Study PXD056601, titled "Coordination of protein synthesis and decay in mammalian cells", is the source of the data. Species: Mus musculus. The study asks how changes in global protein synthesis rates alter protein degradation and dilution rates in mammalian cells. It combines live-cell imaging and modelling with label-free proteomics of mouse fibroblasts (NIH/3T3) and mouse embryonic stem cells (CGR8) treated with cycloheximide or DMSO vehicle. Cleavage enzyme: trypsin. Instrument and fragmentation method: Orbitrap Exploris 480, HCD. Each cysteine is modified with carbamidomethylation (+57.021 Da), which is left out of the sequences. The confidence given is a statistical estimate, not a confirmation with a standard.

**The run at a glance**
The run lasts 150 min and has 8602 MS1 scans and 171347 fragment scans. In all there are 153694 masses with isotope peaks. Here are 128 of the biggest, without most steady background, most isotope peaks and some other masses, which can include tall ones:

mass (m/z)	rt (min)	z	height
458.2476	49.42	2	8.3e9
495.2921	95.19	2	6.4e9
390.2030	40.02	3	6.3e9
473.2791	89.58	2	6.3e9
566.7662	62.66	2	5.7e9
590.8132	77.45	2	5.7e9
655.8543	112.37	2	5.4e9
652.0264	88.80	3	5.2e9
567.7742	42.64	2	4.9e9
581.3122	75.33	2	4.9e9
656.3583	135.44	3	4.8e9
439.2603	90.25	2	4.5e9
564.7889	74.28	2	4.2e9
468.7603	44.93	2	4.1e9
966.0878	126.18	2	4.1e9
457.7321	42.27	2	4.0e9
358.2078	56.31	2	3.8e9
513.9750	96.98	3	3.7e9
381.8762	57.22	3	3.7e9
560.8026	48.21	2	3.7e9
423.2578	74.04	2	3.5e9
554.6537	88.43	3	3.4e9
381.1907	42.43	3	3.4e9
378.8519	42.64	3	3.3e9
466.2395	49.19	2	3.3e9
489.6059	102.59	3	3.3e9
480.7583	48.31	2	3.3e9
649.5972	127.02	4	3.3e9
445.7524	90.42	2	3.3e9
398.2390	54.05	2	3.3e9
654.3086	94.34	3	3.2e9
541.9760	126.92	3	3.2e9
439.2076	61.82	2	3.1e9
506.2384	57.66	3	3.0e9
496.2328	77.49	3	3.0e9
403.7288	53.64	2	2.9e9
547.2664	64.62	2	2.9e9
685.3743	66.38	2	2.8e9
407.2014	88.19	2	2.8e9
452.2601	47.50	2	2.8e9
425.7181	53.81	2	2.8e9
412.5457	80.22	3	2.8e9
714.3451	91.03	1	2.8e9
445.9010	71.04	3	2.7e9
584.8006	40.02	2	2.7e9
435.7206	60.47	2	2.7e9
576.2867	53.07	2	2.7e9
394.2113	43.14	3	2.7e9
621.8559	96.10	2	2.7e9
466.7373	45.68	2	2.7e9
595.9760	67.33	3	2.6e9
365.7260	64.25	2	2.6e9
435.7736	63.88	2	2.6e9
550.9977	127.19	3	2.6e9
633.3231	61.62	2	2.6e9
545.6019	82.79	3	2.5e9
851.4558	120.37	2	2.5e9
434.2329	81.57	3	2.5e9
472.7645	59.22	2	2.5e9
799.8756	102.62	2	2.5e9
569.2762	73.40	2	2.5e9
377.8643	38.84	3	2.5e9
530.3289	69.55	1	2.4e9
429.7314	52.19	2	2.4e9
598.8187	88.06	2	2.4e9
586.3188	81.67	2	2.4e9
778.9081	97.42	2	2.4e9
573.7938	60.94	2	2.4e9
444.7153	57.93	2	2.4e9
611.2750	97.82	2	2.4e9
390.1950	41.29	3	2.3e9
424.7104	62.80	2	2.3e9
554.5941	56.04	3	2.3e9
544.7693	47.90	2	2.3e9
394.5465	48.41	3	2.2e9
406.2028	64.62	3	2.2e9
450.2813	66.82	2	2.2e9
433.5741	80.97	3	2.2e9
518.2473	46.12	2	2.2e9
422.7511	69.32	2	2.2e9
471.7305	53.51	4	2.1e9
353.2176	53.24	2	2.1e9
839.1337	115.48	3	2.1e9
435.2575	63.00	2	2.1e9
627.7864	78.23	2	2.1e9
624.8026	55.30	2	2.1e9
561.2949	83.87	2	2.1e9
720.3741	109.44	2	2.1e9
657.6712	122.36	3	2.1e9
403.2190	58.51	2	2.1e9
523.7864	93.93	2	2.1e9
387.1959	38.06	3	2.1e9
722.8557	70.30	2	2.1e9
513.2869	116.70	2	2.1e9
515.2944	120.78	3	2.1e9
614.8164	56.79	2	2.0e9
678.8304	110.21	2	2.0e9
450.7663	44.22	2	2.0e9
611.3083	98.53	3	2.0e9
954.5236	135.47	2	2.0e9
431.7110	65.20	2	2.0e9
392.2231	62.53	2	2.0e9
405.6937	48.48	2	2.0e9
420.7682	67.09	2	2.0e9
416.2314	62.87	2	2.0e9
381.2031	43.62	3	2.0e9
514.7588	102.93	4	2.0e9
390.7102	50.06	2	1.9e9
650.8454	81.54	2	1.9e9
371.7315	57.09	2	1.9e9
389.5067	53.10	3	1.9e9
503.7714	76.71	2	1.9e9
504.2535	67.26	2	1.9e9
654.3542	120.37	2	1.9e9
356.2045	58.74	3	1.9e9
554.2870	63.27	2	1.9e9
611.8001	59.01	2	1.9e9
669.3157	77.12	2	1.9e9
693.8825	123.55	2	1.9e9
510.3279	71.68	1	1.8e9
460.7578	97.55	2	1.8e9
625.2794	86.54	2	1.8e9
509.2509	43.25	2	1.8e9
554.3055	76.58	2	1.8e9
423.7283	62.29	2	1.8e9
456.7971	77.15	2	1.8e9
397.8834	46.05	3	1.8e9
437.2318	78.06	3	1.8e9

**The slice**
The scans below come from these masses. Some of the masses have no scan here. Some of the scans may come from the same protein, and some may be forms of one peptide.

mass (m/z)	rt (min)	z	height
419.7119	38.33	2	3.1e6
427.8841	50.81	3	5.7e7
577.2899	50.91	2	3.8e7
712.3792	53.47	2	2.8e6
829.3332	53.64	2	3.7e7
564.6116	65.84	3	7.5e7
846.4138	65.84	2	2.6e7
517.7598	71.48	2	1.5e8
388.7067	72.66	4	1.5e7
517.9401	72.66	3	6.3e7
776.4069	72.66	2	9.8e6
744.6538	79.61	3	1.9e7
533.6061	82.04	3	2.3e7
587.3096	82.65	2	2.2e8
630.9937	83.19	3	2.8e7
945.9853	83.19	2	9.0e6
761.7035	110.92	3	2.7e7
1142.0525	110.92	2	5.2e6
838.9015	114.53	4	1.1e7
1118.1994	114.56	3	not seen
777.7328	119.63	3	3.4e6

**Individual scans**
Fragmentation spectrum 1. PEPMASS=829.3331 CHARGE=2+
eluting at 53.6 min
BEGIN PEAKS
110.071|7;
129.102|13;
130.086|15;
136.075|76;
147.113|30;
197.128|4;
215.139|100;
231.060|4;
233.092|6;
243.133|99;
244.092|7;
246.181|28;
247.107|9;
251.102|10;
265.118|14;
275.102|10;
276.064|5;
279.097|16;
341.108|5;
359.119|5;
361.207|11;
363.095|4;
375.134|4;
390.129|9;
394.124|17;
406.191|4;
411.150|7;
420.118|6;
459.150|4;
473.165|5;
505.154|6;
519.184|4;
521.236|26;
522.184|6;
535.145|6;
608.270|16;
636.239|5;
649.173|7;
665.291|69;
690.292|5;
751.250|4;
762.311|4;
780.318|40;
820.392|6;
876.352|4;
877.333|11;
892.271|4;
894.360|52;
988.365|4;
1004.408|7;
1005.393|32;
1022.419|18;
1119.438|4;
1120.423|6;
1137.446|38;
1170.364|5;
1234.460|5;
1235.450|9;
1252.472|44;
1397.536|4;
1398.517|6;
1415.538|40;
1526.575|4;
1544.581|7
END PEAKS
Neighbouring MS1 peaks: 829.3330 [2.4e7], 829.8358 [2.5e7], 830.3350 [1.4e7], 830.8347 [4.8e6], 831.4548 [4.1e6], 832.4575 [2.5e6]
Identified fragments: y1-H2O 129.10, y1-NH3 130.09, Y immonium 136.08, y1 147.11, a2 215.14, internal DD 231.06, b2 243.13, internal DQ 244.09, y2 246.18, internal YD-CO 251.10, internal CD 276.06, internal YD 279.10, internal DDQ 359.12, y3 361.21, internal SCD 363.10, internal CDV 375.13, internal YDD 394.12, internal DGSC 420.12, internal DDQN 473.17, y4 521.24, internal YDDQ 522.18, y5 608.27, y6 665.29, y7-H2O 762.31, y7 780.32, y8-H2O 876.35, y8-NH3 877.33, y8 894.36, y9-H2O 1004.41, y9-NH3 1005.39, y9 1022.42, y11-H2O 1234.46, y11-NH3 1235.45, y11 1252.47, y12-H2O 1397.54, y12-NH3 1398.52, y12 1415.54, y13-H2O 1526.58, y13 1544.58
Possible sequences:
* IEYDDQNDGSCDVK	99%
Source protein: Filamin-B (Flnb, Q80X90)

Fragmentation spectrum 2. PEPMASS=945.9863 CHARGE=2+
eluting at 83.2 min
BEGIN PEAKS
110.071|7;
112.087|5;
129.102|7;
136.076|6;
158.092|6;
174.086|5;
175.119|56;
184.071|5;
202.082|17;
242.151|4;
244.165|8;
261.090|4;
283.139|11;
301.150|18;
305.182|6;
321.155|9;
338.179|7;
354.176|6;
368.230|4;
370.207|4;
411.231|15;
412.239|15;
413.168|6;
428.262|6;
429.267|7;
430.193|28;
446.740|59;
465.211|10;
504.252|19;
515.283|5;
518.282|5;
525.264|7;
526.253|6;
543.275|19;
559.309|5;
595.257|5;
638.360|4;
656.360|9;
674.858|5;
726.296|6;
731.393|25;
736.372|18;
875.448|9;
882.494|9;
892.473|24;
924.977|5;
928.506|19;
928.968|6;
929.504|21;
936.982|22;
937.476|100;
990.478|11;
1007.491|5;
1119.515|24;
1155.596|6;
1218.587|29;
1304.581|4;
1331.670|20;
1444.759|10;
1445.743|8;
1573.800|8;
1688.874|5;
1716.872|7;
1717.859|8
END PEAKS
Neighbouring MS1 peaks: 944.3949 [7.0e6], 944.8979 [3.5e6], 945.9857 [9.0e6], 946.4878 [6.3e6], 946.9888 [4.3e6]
Identified fragments: R-NH3 immonium 112.09, Y immonium 136.08, y1-NH3 158.09, a2 174.09, y1 175.12, b2-H2O 184.07, b2 202.08, b3-H2O 283.14, b3 301.15, y2-NH3 321.16, y2 338.18, b4-NH3 413.17, b4 430.19, y8++ 504.25, a5 515.28, b5-H2O 525.26, b5-NH3 526.25, b5 543.28, b6 656.36, y11++ 674.86, y12++ 731.39, y6 736.37, y7-NH3 875.45, y7 892.47, precursor-H2O++ 936.98, precursor-NH3++ 937.48, y8-NH3 990.48, y8 1007.49, y9-NH3 1119.52, b10 1155.60, y10-NH3 1218.59, y11-NH3 1331.67, y12-NH3 1444.76, y13-NH3 1573.80, b15 1716.87
Possible sequences:
* NSVELLVEDRGNQVYR	99%
Source protein: Filamin-B (Flnb, Q80X90)

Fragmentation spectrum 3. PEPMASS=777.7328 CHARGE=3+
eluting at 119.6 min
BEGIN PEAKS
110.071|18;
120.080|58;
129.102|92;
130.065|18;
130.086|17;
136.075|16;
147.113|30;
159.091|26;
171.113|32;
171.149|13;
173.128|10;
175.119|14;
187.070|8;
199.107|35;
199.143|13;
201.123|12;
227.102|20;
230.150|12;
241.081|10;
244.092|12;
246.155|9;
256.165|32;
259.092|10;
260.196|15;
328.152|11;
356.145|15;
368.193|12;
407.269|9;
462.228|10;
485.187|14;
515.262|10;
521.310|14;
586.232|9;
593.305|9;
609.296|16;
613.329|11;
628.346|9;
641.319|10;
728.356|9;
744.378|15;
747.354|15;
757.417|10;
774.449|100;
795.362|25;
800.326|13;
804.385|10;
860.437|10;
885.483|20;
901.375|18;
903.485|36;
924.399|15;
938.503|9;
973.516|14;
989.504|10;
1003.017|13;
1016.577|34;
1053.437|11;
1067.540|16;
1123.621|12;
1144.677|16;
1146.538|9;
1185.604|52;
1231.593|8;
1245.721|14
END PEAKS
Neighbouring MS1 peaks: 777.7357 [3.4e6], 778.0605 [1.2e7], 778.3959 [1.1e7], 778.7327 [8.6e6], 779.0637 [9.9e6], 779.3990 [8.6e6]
Identified fragments: H immonium 110.07, F immonium 120.08, y1-H2O 129.10, y1-NH3 130.09, y1 147.11, y2 260.20, y5 613.33, y6 728.36
Possible sequences:
* QMKLEN[+0.9840]VSVALEFLDHESIK	65%
* none of these	35%
Source protein: Filamin-B (Flnb, Q80X90), if the peptide is right

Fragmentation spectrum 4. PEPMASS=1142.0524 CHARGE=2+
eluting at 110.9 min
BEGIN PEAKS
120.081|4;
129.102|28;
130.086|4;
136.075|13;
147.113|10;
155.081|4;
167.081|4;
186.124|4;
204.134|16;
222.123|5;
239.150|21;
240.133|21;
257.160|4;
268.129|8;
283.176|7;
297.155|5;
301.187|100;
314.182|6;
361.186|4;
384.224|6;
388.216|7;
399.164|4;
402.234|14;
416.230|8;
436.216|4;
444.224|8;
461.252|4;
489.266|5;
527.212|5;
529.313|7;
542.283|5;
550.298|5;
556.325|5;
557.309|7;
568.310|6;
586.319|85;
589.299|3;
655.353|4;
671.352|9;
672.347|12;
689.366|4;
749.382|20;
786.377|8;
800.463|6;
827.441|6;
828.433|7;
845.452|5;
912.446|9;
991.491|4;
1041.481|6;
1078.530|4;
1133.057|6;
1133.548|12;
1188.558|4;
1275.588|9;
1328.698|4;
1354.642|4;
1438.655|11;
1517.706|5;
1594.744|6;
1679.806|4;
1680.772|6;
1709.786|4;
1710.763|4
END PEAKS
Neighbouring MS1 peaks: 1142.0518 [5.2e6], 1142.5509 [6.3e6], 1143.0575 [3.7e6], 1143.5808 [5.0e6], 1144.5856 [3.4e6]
Identified fragments: F immonium 120.08, y1-H2O 129.10, y1-NH3 130.09, Y immonium 136.08, y1 147.11, internal PG 155.08, y2-H2O 186.12, y2 204.13, b2-H2O 239.15, b2-NH3 240.13, b2 257.16, y3-H2O 283.18, b3-NH3 297.16, y3 301.19, b3 314.18, y4-H2O 384.22, y4 402.23, b4-NH3 444.22, b4 461.25, y5 489.27, internal YSFE 527.21, b5-H2O 556.33, b5-NH3 557.31, y6-H2O 568.31, y6 586.32, b6-H2O 671.35, b6 689.37, y7 749.38, b8-H2O 827.44, b8 845.45, y8 912.45, b9-NH3 991.49, y9 1041.48, b10-NH3 1078.53, precursor-NH3++ 1133.55, y10 1188.56, y11 1275.59, b12-NH3 1354.64, y12 1438.66, b13-NH3 1517.71, y14 1594.74
Possible sequences:
* QKGFLDGVYSFEYYPSTPGK	99%
Source protein: Filamin-B (Flnb, Q80X90)

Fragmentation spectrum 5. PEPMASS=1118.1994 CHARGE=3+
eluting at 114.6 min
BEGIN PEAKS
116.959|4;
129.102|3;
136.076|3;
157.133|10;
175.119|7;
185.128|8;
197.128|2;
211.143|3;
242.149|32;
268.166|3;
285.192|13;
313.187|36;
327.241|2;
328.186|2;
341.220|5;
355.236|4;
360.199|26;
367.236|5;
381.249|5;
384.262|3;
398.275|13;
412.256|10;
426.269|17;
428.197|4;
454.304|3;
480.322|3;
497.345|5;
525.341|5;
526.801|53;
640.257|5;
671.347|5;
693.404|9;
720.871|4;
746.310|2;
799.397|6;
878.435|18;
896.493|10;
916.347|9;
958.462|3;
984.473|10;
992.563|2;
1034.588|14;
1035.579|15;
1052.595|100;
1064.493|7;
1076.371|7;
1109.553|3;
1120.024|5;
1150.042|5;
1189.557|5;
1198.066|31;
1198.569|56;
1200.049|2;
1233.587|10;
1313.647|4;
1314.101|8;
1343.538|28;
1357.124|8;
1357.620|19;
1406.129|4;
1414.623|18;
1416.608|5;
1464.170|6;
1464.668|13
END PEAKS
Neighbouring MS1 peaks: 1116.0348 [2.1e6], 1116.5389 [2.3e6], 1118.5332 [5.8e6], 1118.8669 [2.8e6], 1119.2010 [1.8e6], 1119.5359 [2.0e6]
Identified fragments: a2 157.13, y1 175.12, b2 185.13, internal PV 197.13, b3 242.15, internal PGL 268.17, a4 285.19, b4 313.19, internal LVD 328.19, internal GALV 341.22, internal LGAL 355.24, y3 360.20, a5 398.28, b5 426.27, internal PGLC 428.20, a6 497.35, b6 525.34, y9++ 526.80, y6 671.35, internal PRKPVD 693.40, y12++ 720.87, y14++ 878.44, b10 958.46, y16++ 984.47, y9-H2O 1034.59, y9-NH3 1035.58, y9 1052.60, y17++ 1064.49, y20-NH3++ 1189.56, y20++ 1198.07, y20++ iso1 1198.57, y21++ 1233.59, y23++ 1357.12, y23++ iso1 1357.62, y24-NH3++ 1406.13, y24++ 1414.62, y25++ 1464.17, y25++ iso1 1464.67
Possible sequences:
* ALGALVDSCAPGLCPDWESWDPRKPVDNAR	99%
Source protein: Filamin-B (Flnb, Q80X90)

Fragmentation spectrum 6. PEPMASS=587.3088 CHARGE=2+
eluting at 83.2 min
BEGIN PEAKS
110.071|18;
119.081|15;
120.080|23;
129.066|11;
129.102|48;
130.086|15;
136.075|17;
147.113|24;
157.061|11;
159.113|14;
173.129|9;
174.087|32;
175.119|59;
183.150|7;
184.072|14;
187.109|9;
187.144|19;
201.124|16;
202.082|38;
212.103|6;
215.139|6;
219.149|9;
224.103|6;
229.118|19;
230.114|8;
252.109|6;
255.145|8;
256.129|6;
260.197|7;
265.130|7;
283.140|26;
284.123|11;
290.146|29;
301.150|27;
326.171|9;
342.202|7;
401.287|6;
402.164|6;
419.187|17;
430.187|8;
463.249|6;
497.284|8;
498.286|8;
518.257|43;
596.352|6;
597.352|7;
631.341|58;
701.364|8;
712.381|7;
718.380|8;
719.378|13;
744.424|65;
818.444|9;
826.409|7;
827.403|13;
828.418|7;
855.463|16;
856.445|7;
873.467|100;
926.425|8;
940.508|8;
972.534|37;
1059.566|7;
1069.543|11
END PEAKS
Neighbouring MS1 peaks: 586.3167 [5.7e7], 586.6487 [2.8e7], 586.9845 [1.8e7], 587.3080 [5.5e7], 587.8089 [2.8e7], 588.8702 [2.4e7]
Against scan 2, the neutral mass is about 717.36 Da lighter. Shared peaks include scan 2's b2, b3 and y1.
Identified fragments: internal SV-CO 159.11, a2 174.09, y1 175.12, b2-H2O 184.07, internal SV 187.11, internal VE-CO 201.12, b2 202.08, internal VE 229.12, b3-H2O 283.14, b3-NH3 284.12, y2 290.15, b3 301.15, internal VEL 342.20, y3-NH3 402.16, y3 419.19, y4 518.26, y5 631.34, y6 744.42, y7-H2O 855.46, y7-NH3 856.45, y7 873.47, y8 972.53, y9 1059.57
Possible sequences:
* NSVELLVEDR	99%
Source protein: Filamin-B (Flnb, Q80X90)

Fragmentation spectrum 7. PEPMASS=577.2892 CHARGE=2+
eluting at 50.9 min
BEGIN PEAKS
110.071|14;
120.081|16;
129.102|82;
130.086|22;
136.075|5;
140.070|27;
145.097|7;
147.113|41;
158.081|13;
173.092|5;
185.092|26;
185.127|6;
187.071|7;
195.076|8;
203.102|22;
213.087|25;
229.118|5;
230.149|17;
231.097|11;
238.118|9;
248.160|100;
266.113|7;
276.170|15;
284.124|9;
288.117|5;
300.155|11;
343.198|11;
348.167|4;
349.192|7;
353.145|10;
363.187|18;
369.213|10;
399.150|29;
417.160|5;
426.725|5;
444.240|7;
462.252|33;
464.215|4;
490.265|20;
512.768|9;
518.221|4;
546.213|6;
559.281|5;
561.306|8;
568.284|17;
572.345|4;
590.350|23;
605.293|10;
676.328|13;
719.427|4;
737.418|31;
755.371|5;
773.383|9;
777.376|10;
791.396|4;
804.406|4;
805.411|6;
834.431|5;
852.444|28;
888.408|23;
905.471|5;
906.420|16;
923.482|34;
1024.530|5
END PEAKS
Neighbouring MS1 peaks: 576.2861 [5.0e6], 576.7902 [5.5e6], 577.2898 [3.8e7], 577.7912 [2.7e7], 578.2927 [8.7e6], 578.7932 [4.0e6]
Identified fragments: F immonium 120.08, y1-H2O 129.10, y1-NH3 130.09, internal TA-CO 145.10, y1 147.11, internal TA 173.09, internal AD 187.07, a2 203.10, b2-H2O 213.09, y2-H2O 230.15, b2 231.10, y2 248.16, internal FK 276.17, b3-H2O 284.12, internal TAD 288.12, internal KVD 343.20, y3 363.19, y6++ 369.21, b4-H2O 399.15, b4 417.16, y7++ 426.73, y4 462.25, internal DFKV 490.27, y9++ 512.77, b5-H2O 546.21, precursor-H2O++ 568.28, y5-H2O 572.35, y5 590.35, y6 737.42, b7-H2O 773.38, b7 791.40, y7-H2O 834.43, y7 852.44, b8-H2O 888.41, y8-H2O 905.47, b8 906.42, y8 923.48, y9 1024.53
Possible sequences:
* ETADFKVDTK	99%
Source protein: Filamin-B (Flnb, Q80X90)

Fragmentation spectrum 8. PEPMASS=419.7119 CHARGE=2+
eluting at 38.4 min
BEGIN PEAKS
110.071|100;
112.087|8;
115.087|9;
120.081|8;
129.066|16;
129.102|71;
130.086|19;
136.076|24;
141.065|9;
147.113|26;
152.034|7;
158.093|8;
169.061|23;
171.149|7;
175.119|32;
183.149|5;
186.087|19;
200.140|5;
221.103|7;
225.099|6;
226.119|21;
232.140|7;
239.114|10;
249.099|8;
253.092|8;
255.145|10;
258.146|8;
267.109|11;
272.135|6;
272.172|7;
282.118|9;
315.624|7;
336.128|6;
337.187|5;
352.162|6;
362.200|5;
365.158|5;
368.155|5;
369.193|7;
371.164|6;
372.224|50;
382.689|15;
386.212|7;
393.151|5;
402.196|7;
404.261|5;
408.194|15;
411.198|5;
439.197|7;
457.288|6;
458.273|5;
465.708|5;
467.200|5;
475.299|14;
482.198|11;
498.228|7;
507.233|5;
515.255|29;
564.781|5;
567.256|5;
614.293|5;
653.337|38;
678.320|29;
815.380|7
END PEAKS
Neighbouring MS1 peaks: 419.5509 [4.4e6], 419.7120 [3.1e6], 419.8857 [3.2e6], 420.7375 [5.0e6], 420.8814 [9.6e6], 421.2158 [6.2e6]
Identified fragments: H immonium 110.07, y1-H2O 129.10, y1-NH3 130.09, y1 147.11, a2 158.09, b2-NH3 169.06, b2 186.09, b3-H2O 225.10, y4++ 255.15, y2-NH3 258.15, internal GSH 282.12, y3 372.22, y7-NH3++ 382.69, precursor-NH3++ 411.20, b5 467.20, y6 653.34
Possible sequences:
* GQGSHPQK	95%
Source protein: Filamin-B (Flnb, Q80X90)

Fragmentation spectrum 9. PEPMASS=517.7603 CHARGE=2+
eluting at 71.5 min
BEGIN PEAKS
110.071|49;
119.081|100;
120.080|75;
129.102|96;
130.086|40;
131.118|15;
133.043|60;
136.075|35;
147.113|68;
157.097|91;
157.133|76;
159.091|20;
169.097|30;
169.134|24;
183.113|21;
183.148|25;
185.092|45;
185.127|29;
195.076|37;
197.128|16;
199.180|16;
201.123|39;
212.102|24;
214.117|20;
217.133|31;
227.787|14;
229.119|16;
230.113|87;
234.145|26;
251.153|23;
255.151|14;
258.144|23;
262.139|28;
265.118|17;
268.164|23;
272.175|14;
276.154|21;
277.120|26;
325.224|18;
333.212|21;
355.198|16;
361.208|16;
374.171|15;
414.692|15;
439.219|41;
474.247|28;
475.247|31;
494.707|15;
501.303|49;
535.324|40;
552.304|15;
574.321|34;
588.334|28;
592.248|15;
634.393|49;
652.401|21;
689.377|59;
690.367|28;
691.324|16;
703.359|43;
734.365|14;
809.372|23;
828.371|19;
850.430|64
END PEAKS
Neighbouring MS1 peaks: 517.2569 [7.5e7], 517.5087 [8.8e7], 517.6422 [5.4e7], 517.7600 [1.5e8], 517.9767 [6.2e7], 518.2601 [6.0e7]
Identified fragments: F immonium 120.08, y1-H2O 129.10, y1-NH3 130.09, y1 147.11, a2 157.10, b2 185.09, y2 262.14, y3 361.21, internal PFE 374.17, y8++ 474.25, y4 475.25, y5 574.32, y6 703.36, y7 850.43
Possible sequences:
* SPFEVNVDK	99%
Source protein: Filamin-B (Flnb, Q80X90)
Probably mixed in: EVVKPVPITSPAVSK/3 at m/z 517.64, with b2 229.12, y2 234.15, y3 333.21, y5 501.30, y6 588.33, b6 652.40

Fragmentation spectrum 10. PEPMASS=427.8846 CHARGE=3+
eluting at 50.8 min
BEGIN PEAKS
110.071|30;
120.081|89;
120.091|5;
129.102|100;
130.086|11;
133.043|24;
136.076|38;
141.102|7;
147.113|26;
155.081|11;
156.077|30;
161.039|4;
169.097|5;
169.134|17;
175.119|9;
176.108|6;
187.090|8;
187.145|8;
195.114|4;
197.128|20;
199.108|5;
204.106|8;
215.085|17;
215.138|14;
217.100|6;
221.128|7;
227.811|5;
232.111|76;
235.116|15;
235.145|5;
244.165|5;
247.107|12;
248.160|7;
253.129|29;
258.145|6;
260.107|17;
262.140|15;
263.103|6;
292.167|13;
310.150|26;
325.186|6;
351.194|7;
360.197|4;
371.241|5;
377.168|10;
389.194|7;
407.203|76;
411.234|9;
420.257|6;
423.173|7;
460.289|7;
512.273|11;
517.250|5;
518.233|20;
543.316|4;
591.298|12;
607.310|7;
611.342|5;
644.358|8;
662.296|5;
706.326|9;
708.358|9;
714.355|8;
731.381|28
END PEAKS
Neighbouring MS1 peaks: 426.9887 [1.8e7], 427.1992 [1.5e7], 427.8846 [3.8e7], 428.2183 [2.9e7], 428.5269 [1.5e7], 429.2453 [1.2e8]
Identified fragments: H immonium 110.07, a1 133.04, Y immonium 136.08, internal PG 155.08, y1 156.08, internal PV-CO 169.13, internal PV 197.13, y4++ 204.11, a2 232.11, y2 253.13, b2 260.11, internal YK 292.17, y3 310.15, internal PVQ 325.19, y4-H2O 389.19, y4 407.20, b3 423.17, y5-NH3 518.23, y7-NH3 714.36, y7 731.38
Possible sequences:
* CVYKPVQPGPH	99%
Source protein: Filamin-B (Flnb, Q80X90)

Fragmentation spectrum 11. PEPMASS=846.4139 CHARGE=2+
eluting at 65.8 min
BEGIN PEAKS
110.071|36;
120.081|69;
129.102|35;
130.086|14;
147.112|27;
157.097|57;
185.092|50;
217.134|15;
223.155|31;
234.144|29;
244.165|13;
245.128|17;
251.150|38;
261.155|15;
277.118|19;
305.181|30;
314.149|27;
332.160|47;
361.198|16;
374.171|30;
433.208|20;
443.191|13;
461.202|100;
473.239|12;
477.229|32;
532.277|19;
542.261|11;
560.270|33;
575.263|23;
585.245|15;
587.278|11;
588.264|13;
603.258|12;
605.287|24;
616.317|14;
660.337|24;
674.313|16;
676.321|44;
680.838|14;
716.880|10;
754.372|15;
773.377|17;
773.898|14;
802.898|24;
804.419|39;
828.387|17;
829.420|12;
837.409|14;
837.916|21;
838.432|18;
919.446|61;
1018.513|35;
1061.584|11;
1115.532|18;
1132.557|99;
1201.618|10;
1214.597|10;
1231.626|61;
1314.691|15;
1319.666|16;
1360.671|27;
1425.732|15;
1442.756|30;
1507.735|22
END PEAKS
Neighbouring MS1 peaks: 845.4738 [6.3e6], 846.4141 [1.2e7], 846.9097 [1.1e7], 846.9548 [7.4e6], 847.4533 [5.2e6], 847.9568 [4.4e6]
Compared with scan 9, the neutral mass is about 657.31 Da heavier. The peaks in common include scan 9's b2 and y1. Shifted by that mass: that scan's y2 to 919.45 (y9 here), y3 to 1018.51 (y10 here), y4 to 1132.56 (y11 here), y5 to 1231.63 (y12 here), y6 to 1360.67 (y13 here).
Identified fragments: F immonium 120.08, y1-H2O 129.10, y1-NH3 130.09, y1 147.11, a2 157.10, b2 185.09, internal PF-CO 217.13, y2 234.14, internal PF 245.13, internal FE 277.12, y3 305.18, b3-H2O 314.15, b3 332.16, internal PFE 374.17, a4 433.21, b4-H2O 443.19, b4 461.20, internal PFEV 473.24, y5 477.23, a5 532.28, b5-H2O 542.26, b5 560.27, y6-H2O 587.28, y6-NH3 588.26, y6 605.29, y12++ 616.32, b6 674.31, y7 676.32, y13++ 680.84, y14++ 754.37, b7 773.38, y15++ 802.90, y8 804.42, precursor-H2O++ 837.41, precursor-H2O++ iso1 837.92, y9 919.45, y10 1018.51, y11-NH3 1115.53, y11 1132.56, y12-NH3 1214.60, y12 1231.63, y13 1360.67, y14 1507.74
Possible sequences:
* SPFEVNVDKAQGDASK	99%
Source protein: Filamin-B (Flnb, Q80X90)

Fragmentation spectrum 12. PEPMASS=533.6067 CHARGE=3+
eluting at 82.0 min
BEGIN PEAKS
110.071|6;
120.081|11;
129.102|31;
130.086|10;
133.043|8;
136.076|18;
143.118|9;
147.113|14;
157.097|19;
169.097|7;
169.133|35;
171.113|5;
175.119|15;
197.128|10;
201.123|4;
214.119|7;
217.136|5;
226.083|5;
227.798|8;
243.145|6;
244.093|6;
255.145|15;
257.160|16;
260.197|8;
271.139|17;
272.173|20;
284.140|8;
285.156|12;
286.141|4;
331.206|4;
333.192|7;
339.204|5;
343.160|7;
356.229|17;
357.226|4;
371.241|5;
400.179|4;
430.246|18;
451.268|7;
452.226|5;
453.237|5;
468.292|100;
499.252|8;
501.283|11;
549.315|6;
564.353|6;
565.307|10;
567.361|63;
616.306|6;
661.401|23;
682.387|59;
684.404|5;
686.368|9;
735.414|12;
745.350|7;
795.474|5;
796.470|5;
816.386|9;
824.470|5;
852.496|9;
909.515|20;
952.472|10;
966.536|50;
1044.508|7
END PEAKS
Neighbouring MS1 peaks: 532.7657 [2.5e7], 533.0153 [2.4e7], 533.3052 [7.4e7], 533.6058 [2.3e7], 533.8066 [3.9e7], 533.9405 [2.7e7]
Identified fragments: y1-H2O 129.10, y1-NH3 130.09, y1 147.11, a2 169.13, b2 197.13, y2 333.19, y7-NH3++ 400.18, y3 430.25, y4 501.28, y5 616.31, y6 745.35, y7 816.39, y9 1044.51
Possible sequences:
* PVTEKDLAEDAPWK	99%
Source protein: Filamin-B (Flnb, Q80X90)
Probably mixed in: VGGGIDVPVPR/2 at m/z 533.31, with b2 157.10, y1 175.12, b3 214.12, b4 271.14, y2 272.17, y3 371.24, y4 468.29, b6 499.25, y5 567.36, y6 682.39, y7 795.47, y8 852.50, y9 909.52, y10 966.54

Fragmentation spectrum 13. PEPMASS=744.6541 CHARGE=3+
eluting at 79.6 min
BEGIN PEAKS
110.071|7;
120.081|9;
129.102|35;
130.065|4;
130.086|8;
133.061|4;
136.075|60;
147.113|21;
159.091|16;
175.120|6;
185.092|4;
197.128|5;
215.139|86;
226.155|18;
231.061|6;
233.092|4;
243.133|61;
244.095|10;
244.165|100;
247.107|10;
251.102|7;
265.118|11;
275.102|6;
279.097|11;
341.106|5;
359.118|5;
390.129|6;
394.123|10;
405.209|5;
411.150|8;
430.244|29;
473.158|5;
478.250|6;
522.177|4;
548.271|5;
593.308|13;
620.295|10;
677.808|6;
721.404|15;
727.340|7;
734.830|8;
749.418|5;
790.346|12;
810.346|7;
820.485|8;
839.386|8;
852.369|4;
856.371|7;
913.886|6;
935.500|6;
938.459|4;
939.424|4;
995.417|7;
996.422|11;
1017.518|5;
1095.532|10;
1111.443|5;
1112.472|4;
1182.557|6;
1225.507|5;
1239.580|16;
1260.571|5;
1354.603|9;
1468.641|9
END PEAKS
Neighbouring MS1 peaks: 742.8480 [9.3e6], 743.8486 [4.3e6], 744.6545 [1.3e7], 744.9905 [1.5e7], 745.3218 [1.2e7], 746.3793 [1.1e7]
Relative to scan 1, the neutral mass is about 574.29 Da heavier. The peaks in common include scan 1's b2 and y1. Moved by the same mass: that scan's y3 to 935.50 (y7 here), y4 to 1095.53 (y8 here), y5 to 1182.56 (y9 here), y6 to 1239.58 (y10 here), y7 to 1354.60 (y11 here).
Identified fragments: y1-H2O 129.10, y1-NH3 130.09, Y immonium 136.08, y1 147.11, W immonium 159.09, a2 215.14, y2-H2O 226.16, internal DD 231.06, b2 243.13, y2 244.17, internal YD-CO 251.10, internal YD 279.10, internal DDQ 359.12, internal YDD 394.12, y3 430.24, y8++ 548.27, y4 593.31, y10++ 620.30, y11++ 677.81, y5 721.40, y12++ 734.83, y13-NH3++ 790.35, y14++ 856.37, y15++ 913.89, y7 935.50, y16++ 995.42, y8 1095.53, y9 1182.56, y10 1239.58, y11 1354.60, y12 1468.64
Possible sequences:
* IEYDDQNDGSCDVKYWPK	99%
Source protein: Filamin-B (Flnb, Q80X90)

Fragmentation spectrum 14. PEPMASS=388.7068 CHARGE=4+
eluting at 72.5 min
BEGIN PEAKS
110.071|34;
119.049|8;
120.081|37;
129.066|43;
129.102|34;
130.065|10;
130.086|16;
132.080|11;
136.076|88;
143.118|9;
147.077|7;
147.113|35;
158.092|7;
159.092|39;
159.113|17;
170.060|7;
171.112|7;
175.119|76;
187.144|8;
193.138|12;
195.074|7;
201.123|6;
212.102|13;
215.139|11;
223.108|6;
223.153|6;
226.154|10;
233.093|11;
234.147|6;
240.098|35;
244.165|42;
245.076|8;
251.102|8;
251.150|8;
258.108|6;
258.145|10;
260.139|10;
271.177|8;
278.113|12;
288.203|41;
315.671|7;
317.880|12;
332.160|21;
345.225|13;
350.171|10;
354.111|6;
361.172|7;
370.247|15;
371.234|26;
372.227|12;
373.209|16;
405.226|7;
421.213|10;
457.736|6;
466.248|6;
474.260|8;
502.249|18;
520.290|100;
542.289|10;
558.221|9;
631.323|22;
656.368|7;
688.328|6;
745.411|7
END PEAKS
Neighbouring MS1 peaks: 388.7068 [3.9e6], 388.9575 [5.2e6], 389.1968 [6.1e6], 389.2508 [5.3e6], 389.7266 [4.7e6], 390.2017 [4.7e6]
Identified fragments: H immonium 110.07, y1-H2O 129.10, y1-NH3 130.09, Y immonium 136.08, y1 147.11, W immonium 159.09, a2 223.11, y2-H2O 226.15, b2-H2O 233.09, y2 244.17, b2 251.10, internal SVA 258.15, b3-H2O 332.16, b3 350.17, y7++ 373.21, y8-NH3++ 457.74, y8++ 466.25, y7 745.41
Possible sequences:
* YSVAVTWGGHHIPK	99%
Source protein: Filamin-B (Flnb, Q80X90)

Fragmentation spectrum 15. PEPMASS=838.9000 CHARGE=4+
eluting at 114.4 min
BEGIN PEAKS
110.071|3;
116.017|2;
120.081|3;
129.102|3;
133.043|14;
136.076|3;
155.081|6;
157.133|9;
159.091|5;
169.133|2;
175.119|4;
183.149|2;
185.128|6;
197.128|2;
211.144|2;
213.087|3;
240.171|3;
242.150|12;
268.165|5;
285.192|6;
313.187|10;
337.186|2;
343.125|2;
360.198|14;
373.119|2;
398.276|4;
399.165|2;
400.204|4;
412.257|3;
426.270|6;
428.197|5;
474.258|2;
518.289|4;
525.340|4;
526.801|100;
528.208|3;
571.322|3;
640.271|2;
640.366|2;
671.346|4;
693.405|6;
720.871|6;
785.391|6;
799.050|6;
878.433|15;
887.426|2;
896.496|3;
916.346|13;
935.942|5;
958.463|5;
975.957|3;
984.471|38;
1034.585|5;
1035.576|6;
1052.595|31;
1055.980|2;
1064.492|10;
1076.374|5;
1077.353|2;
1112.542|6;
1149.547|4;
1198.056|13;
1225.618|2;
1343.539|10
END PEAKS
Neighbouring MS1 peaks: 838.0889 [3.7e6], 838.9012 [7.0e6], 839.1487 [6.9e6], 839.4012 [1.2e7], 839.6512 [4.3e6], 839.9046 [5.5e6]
The same neutral mass as scan 5, at another charge and at about the same time. Recurring here: scan 5's y6, y9, y9++, y12++, y14++, y16++, y17++ and y20++.
Identified fragments: C(cam) immonium 133.04, internal PG 155.08, a2 157.13, W immonium 159.09, internal PV-CO 169.13, y1 175.12, b2 185.13, internal PV 197.13, internal PD 213.09, b3 242.15, internal PGL 268.17, a4 285.19, b4 313.19, y3 360.20, internal CPD 373.12, a5 398.28, internal PDW 399.17, b5 426.27, internal PGLC 428.20, y9-NH3++ 518.29, b6 525.34, y9++ 526.80, internal PDWE 528.21, internal PGLCPD 640.27, b7 640.37, y6 671.35, internal PRKPVD 693.41, y12++ 720.87, y13++ 785.39, y20+++ 799.05, y14++ 878.43, b9 887.43, y15++ 935.94, b10 958.46, y16-NH3++ 975.96, y16++ 984.47, y9-H2O 1034.59, y9-NH3 1035.58, y9 1052.60, y17-NH3++ 1055.98, y17++ 1064.49, b12 1112.54, y19++ 1149.55, y20++ 1198.06, b13 1225.62
Possible sequences:
* ALGALVDSCAPGLCPDWESWDPRKPVDNAR	99%
Source protein: Filamin-B (Flnb, Q80X90)

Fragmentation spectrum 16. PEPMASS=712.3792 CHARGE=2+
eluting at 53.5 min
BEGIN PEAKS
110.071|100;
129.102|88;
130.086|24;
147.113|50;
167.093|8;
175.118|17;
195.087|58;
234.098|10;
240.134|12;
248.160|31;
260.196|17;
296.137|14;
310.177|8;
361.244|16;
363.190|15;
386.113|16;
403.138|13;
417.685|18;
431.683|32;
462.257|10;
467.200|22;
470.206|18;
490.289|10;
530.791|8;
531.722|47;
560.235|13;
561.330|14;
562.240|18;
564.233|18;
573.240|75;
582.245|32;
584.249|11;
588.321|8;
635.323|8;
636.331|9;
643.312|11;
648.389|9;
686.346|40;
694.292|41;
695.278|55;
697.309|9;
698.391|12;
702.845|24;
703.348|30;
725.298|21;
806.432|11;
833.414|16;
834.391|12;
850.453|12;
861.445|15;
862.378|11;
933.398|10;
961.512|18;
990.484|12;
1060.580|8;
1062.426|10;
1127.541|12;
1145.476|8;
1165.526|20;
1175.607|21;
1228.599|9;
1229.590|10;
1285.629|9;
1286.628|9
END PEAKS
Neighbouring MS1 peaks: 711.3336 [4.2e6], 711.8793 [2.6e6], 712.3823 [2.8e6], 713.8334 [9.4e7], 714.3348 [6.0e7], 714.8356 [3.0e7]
Identified fragments: y1-H2O 129.10, y1-NH3 130.09, y1 147.11, y2 248.16, y3 363.19, y4 462.26, b9++ 530.79, b6 686.35, b7 833.41, b8 961.51, b9 1060.58, b10 1175.61
Possible sequences:
* IRETADFKVDTK picked at isotope +1	99%
Source protein: Filamin-B (Flnb, Q80X90)

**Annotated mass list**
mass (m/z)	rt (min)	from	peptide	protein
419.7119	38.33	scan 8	GQGSHPQK	Flnb
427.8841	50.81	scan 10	CVYKPVQPGPH	Flnb
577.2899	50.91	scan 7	ETADFKVDTK	Flnb
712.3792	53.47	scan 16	IRETADFKVDTK picked at isotope +1	Flnb
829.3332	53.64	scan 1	IEYDDQNDGSCDVK	Flnb
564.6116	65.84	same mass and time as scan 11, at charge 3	SPFEVNVDKAQGDASK	Flnb
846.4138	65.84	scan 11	SPFEVNVDKAQGDASK	Flnb
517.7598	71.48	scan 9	SPFEVNVDK	Flnb
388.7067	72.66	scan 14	YSVAVTWGGHHIPK	Flnb
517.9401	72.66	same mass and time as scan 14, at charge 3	YSVAVTWGGHHIPK	Flnb
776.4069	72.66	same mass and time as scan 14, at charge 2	YSVAVTWGGHHIPK	Flnb
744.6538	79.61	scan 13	IEYDDQNDGSCDVKYWPK	Flnb
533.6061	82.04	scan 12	PVTEKDLAEDAPWK	Flnb
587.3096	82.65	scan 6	NSVELLVEDR	Flnb
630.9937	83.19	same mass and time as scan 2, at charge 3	NSVELLVEDRGNQVYR	Flnb
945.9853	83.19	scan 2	NSVELLVEDRGNQVYR	Flnb
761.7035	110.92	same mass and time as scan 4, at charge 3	QKGFLDGVYSFEYYPSTPGK	Flnb
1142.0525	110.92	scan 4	QKGFLDGVYSFEYYPSTPGK	Flnb
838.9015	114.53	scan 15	ALGALVDSCAPGLCPDWESWDPRKPVDNAR	Flnb
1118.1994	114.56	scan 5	ALGALVDSCAPGLCPDWESWDPRKPVDNAR	Flnb
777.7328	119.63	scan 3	QMKLEN[+0.9840]VSVALEFLDHESIK (uncertain)	Flnb, if the peptide is right

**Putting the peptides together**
- Scans 1, 2, 4, 5, 6, 7, 8, 9, 10, 11, 12, 13, 14, 15 and 16: 14 peptides of Filamin-B (Flnb, Q80X90). These scans cover residues 2-15, 170-199, 341-356, 400-426, 469-480, 503-536, 594-611 and 737-744 of its 2602 residues. Scan 3 may belong here too.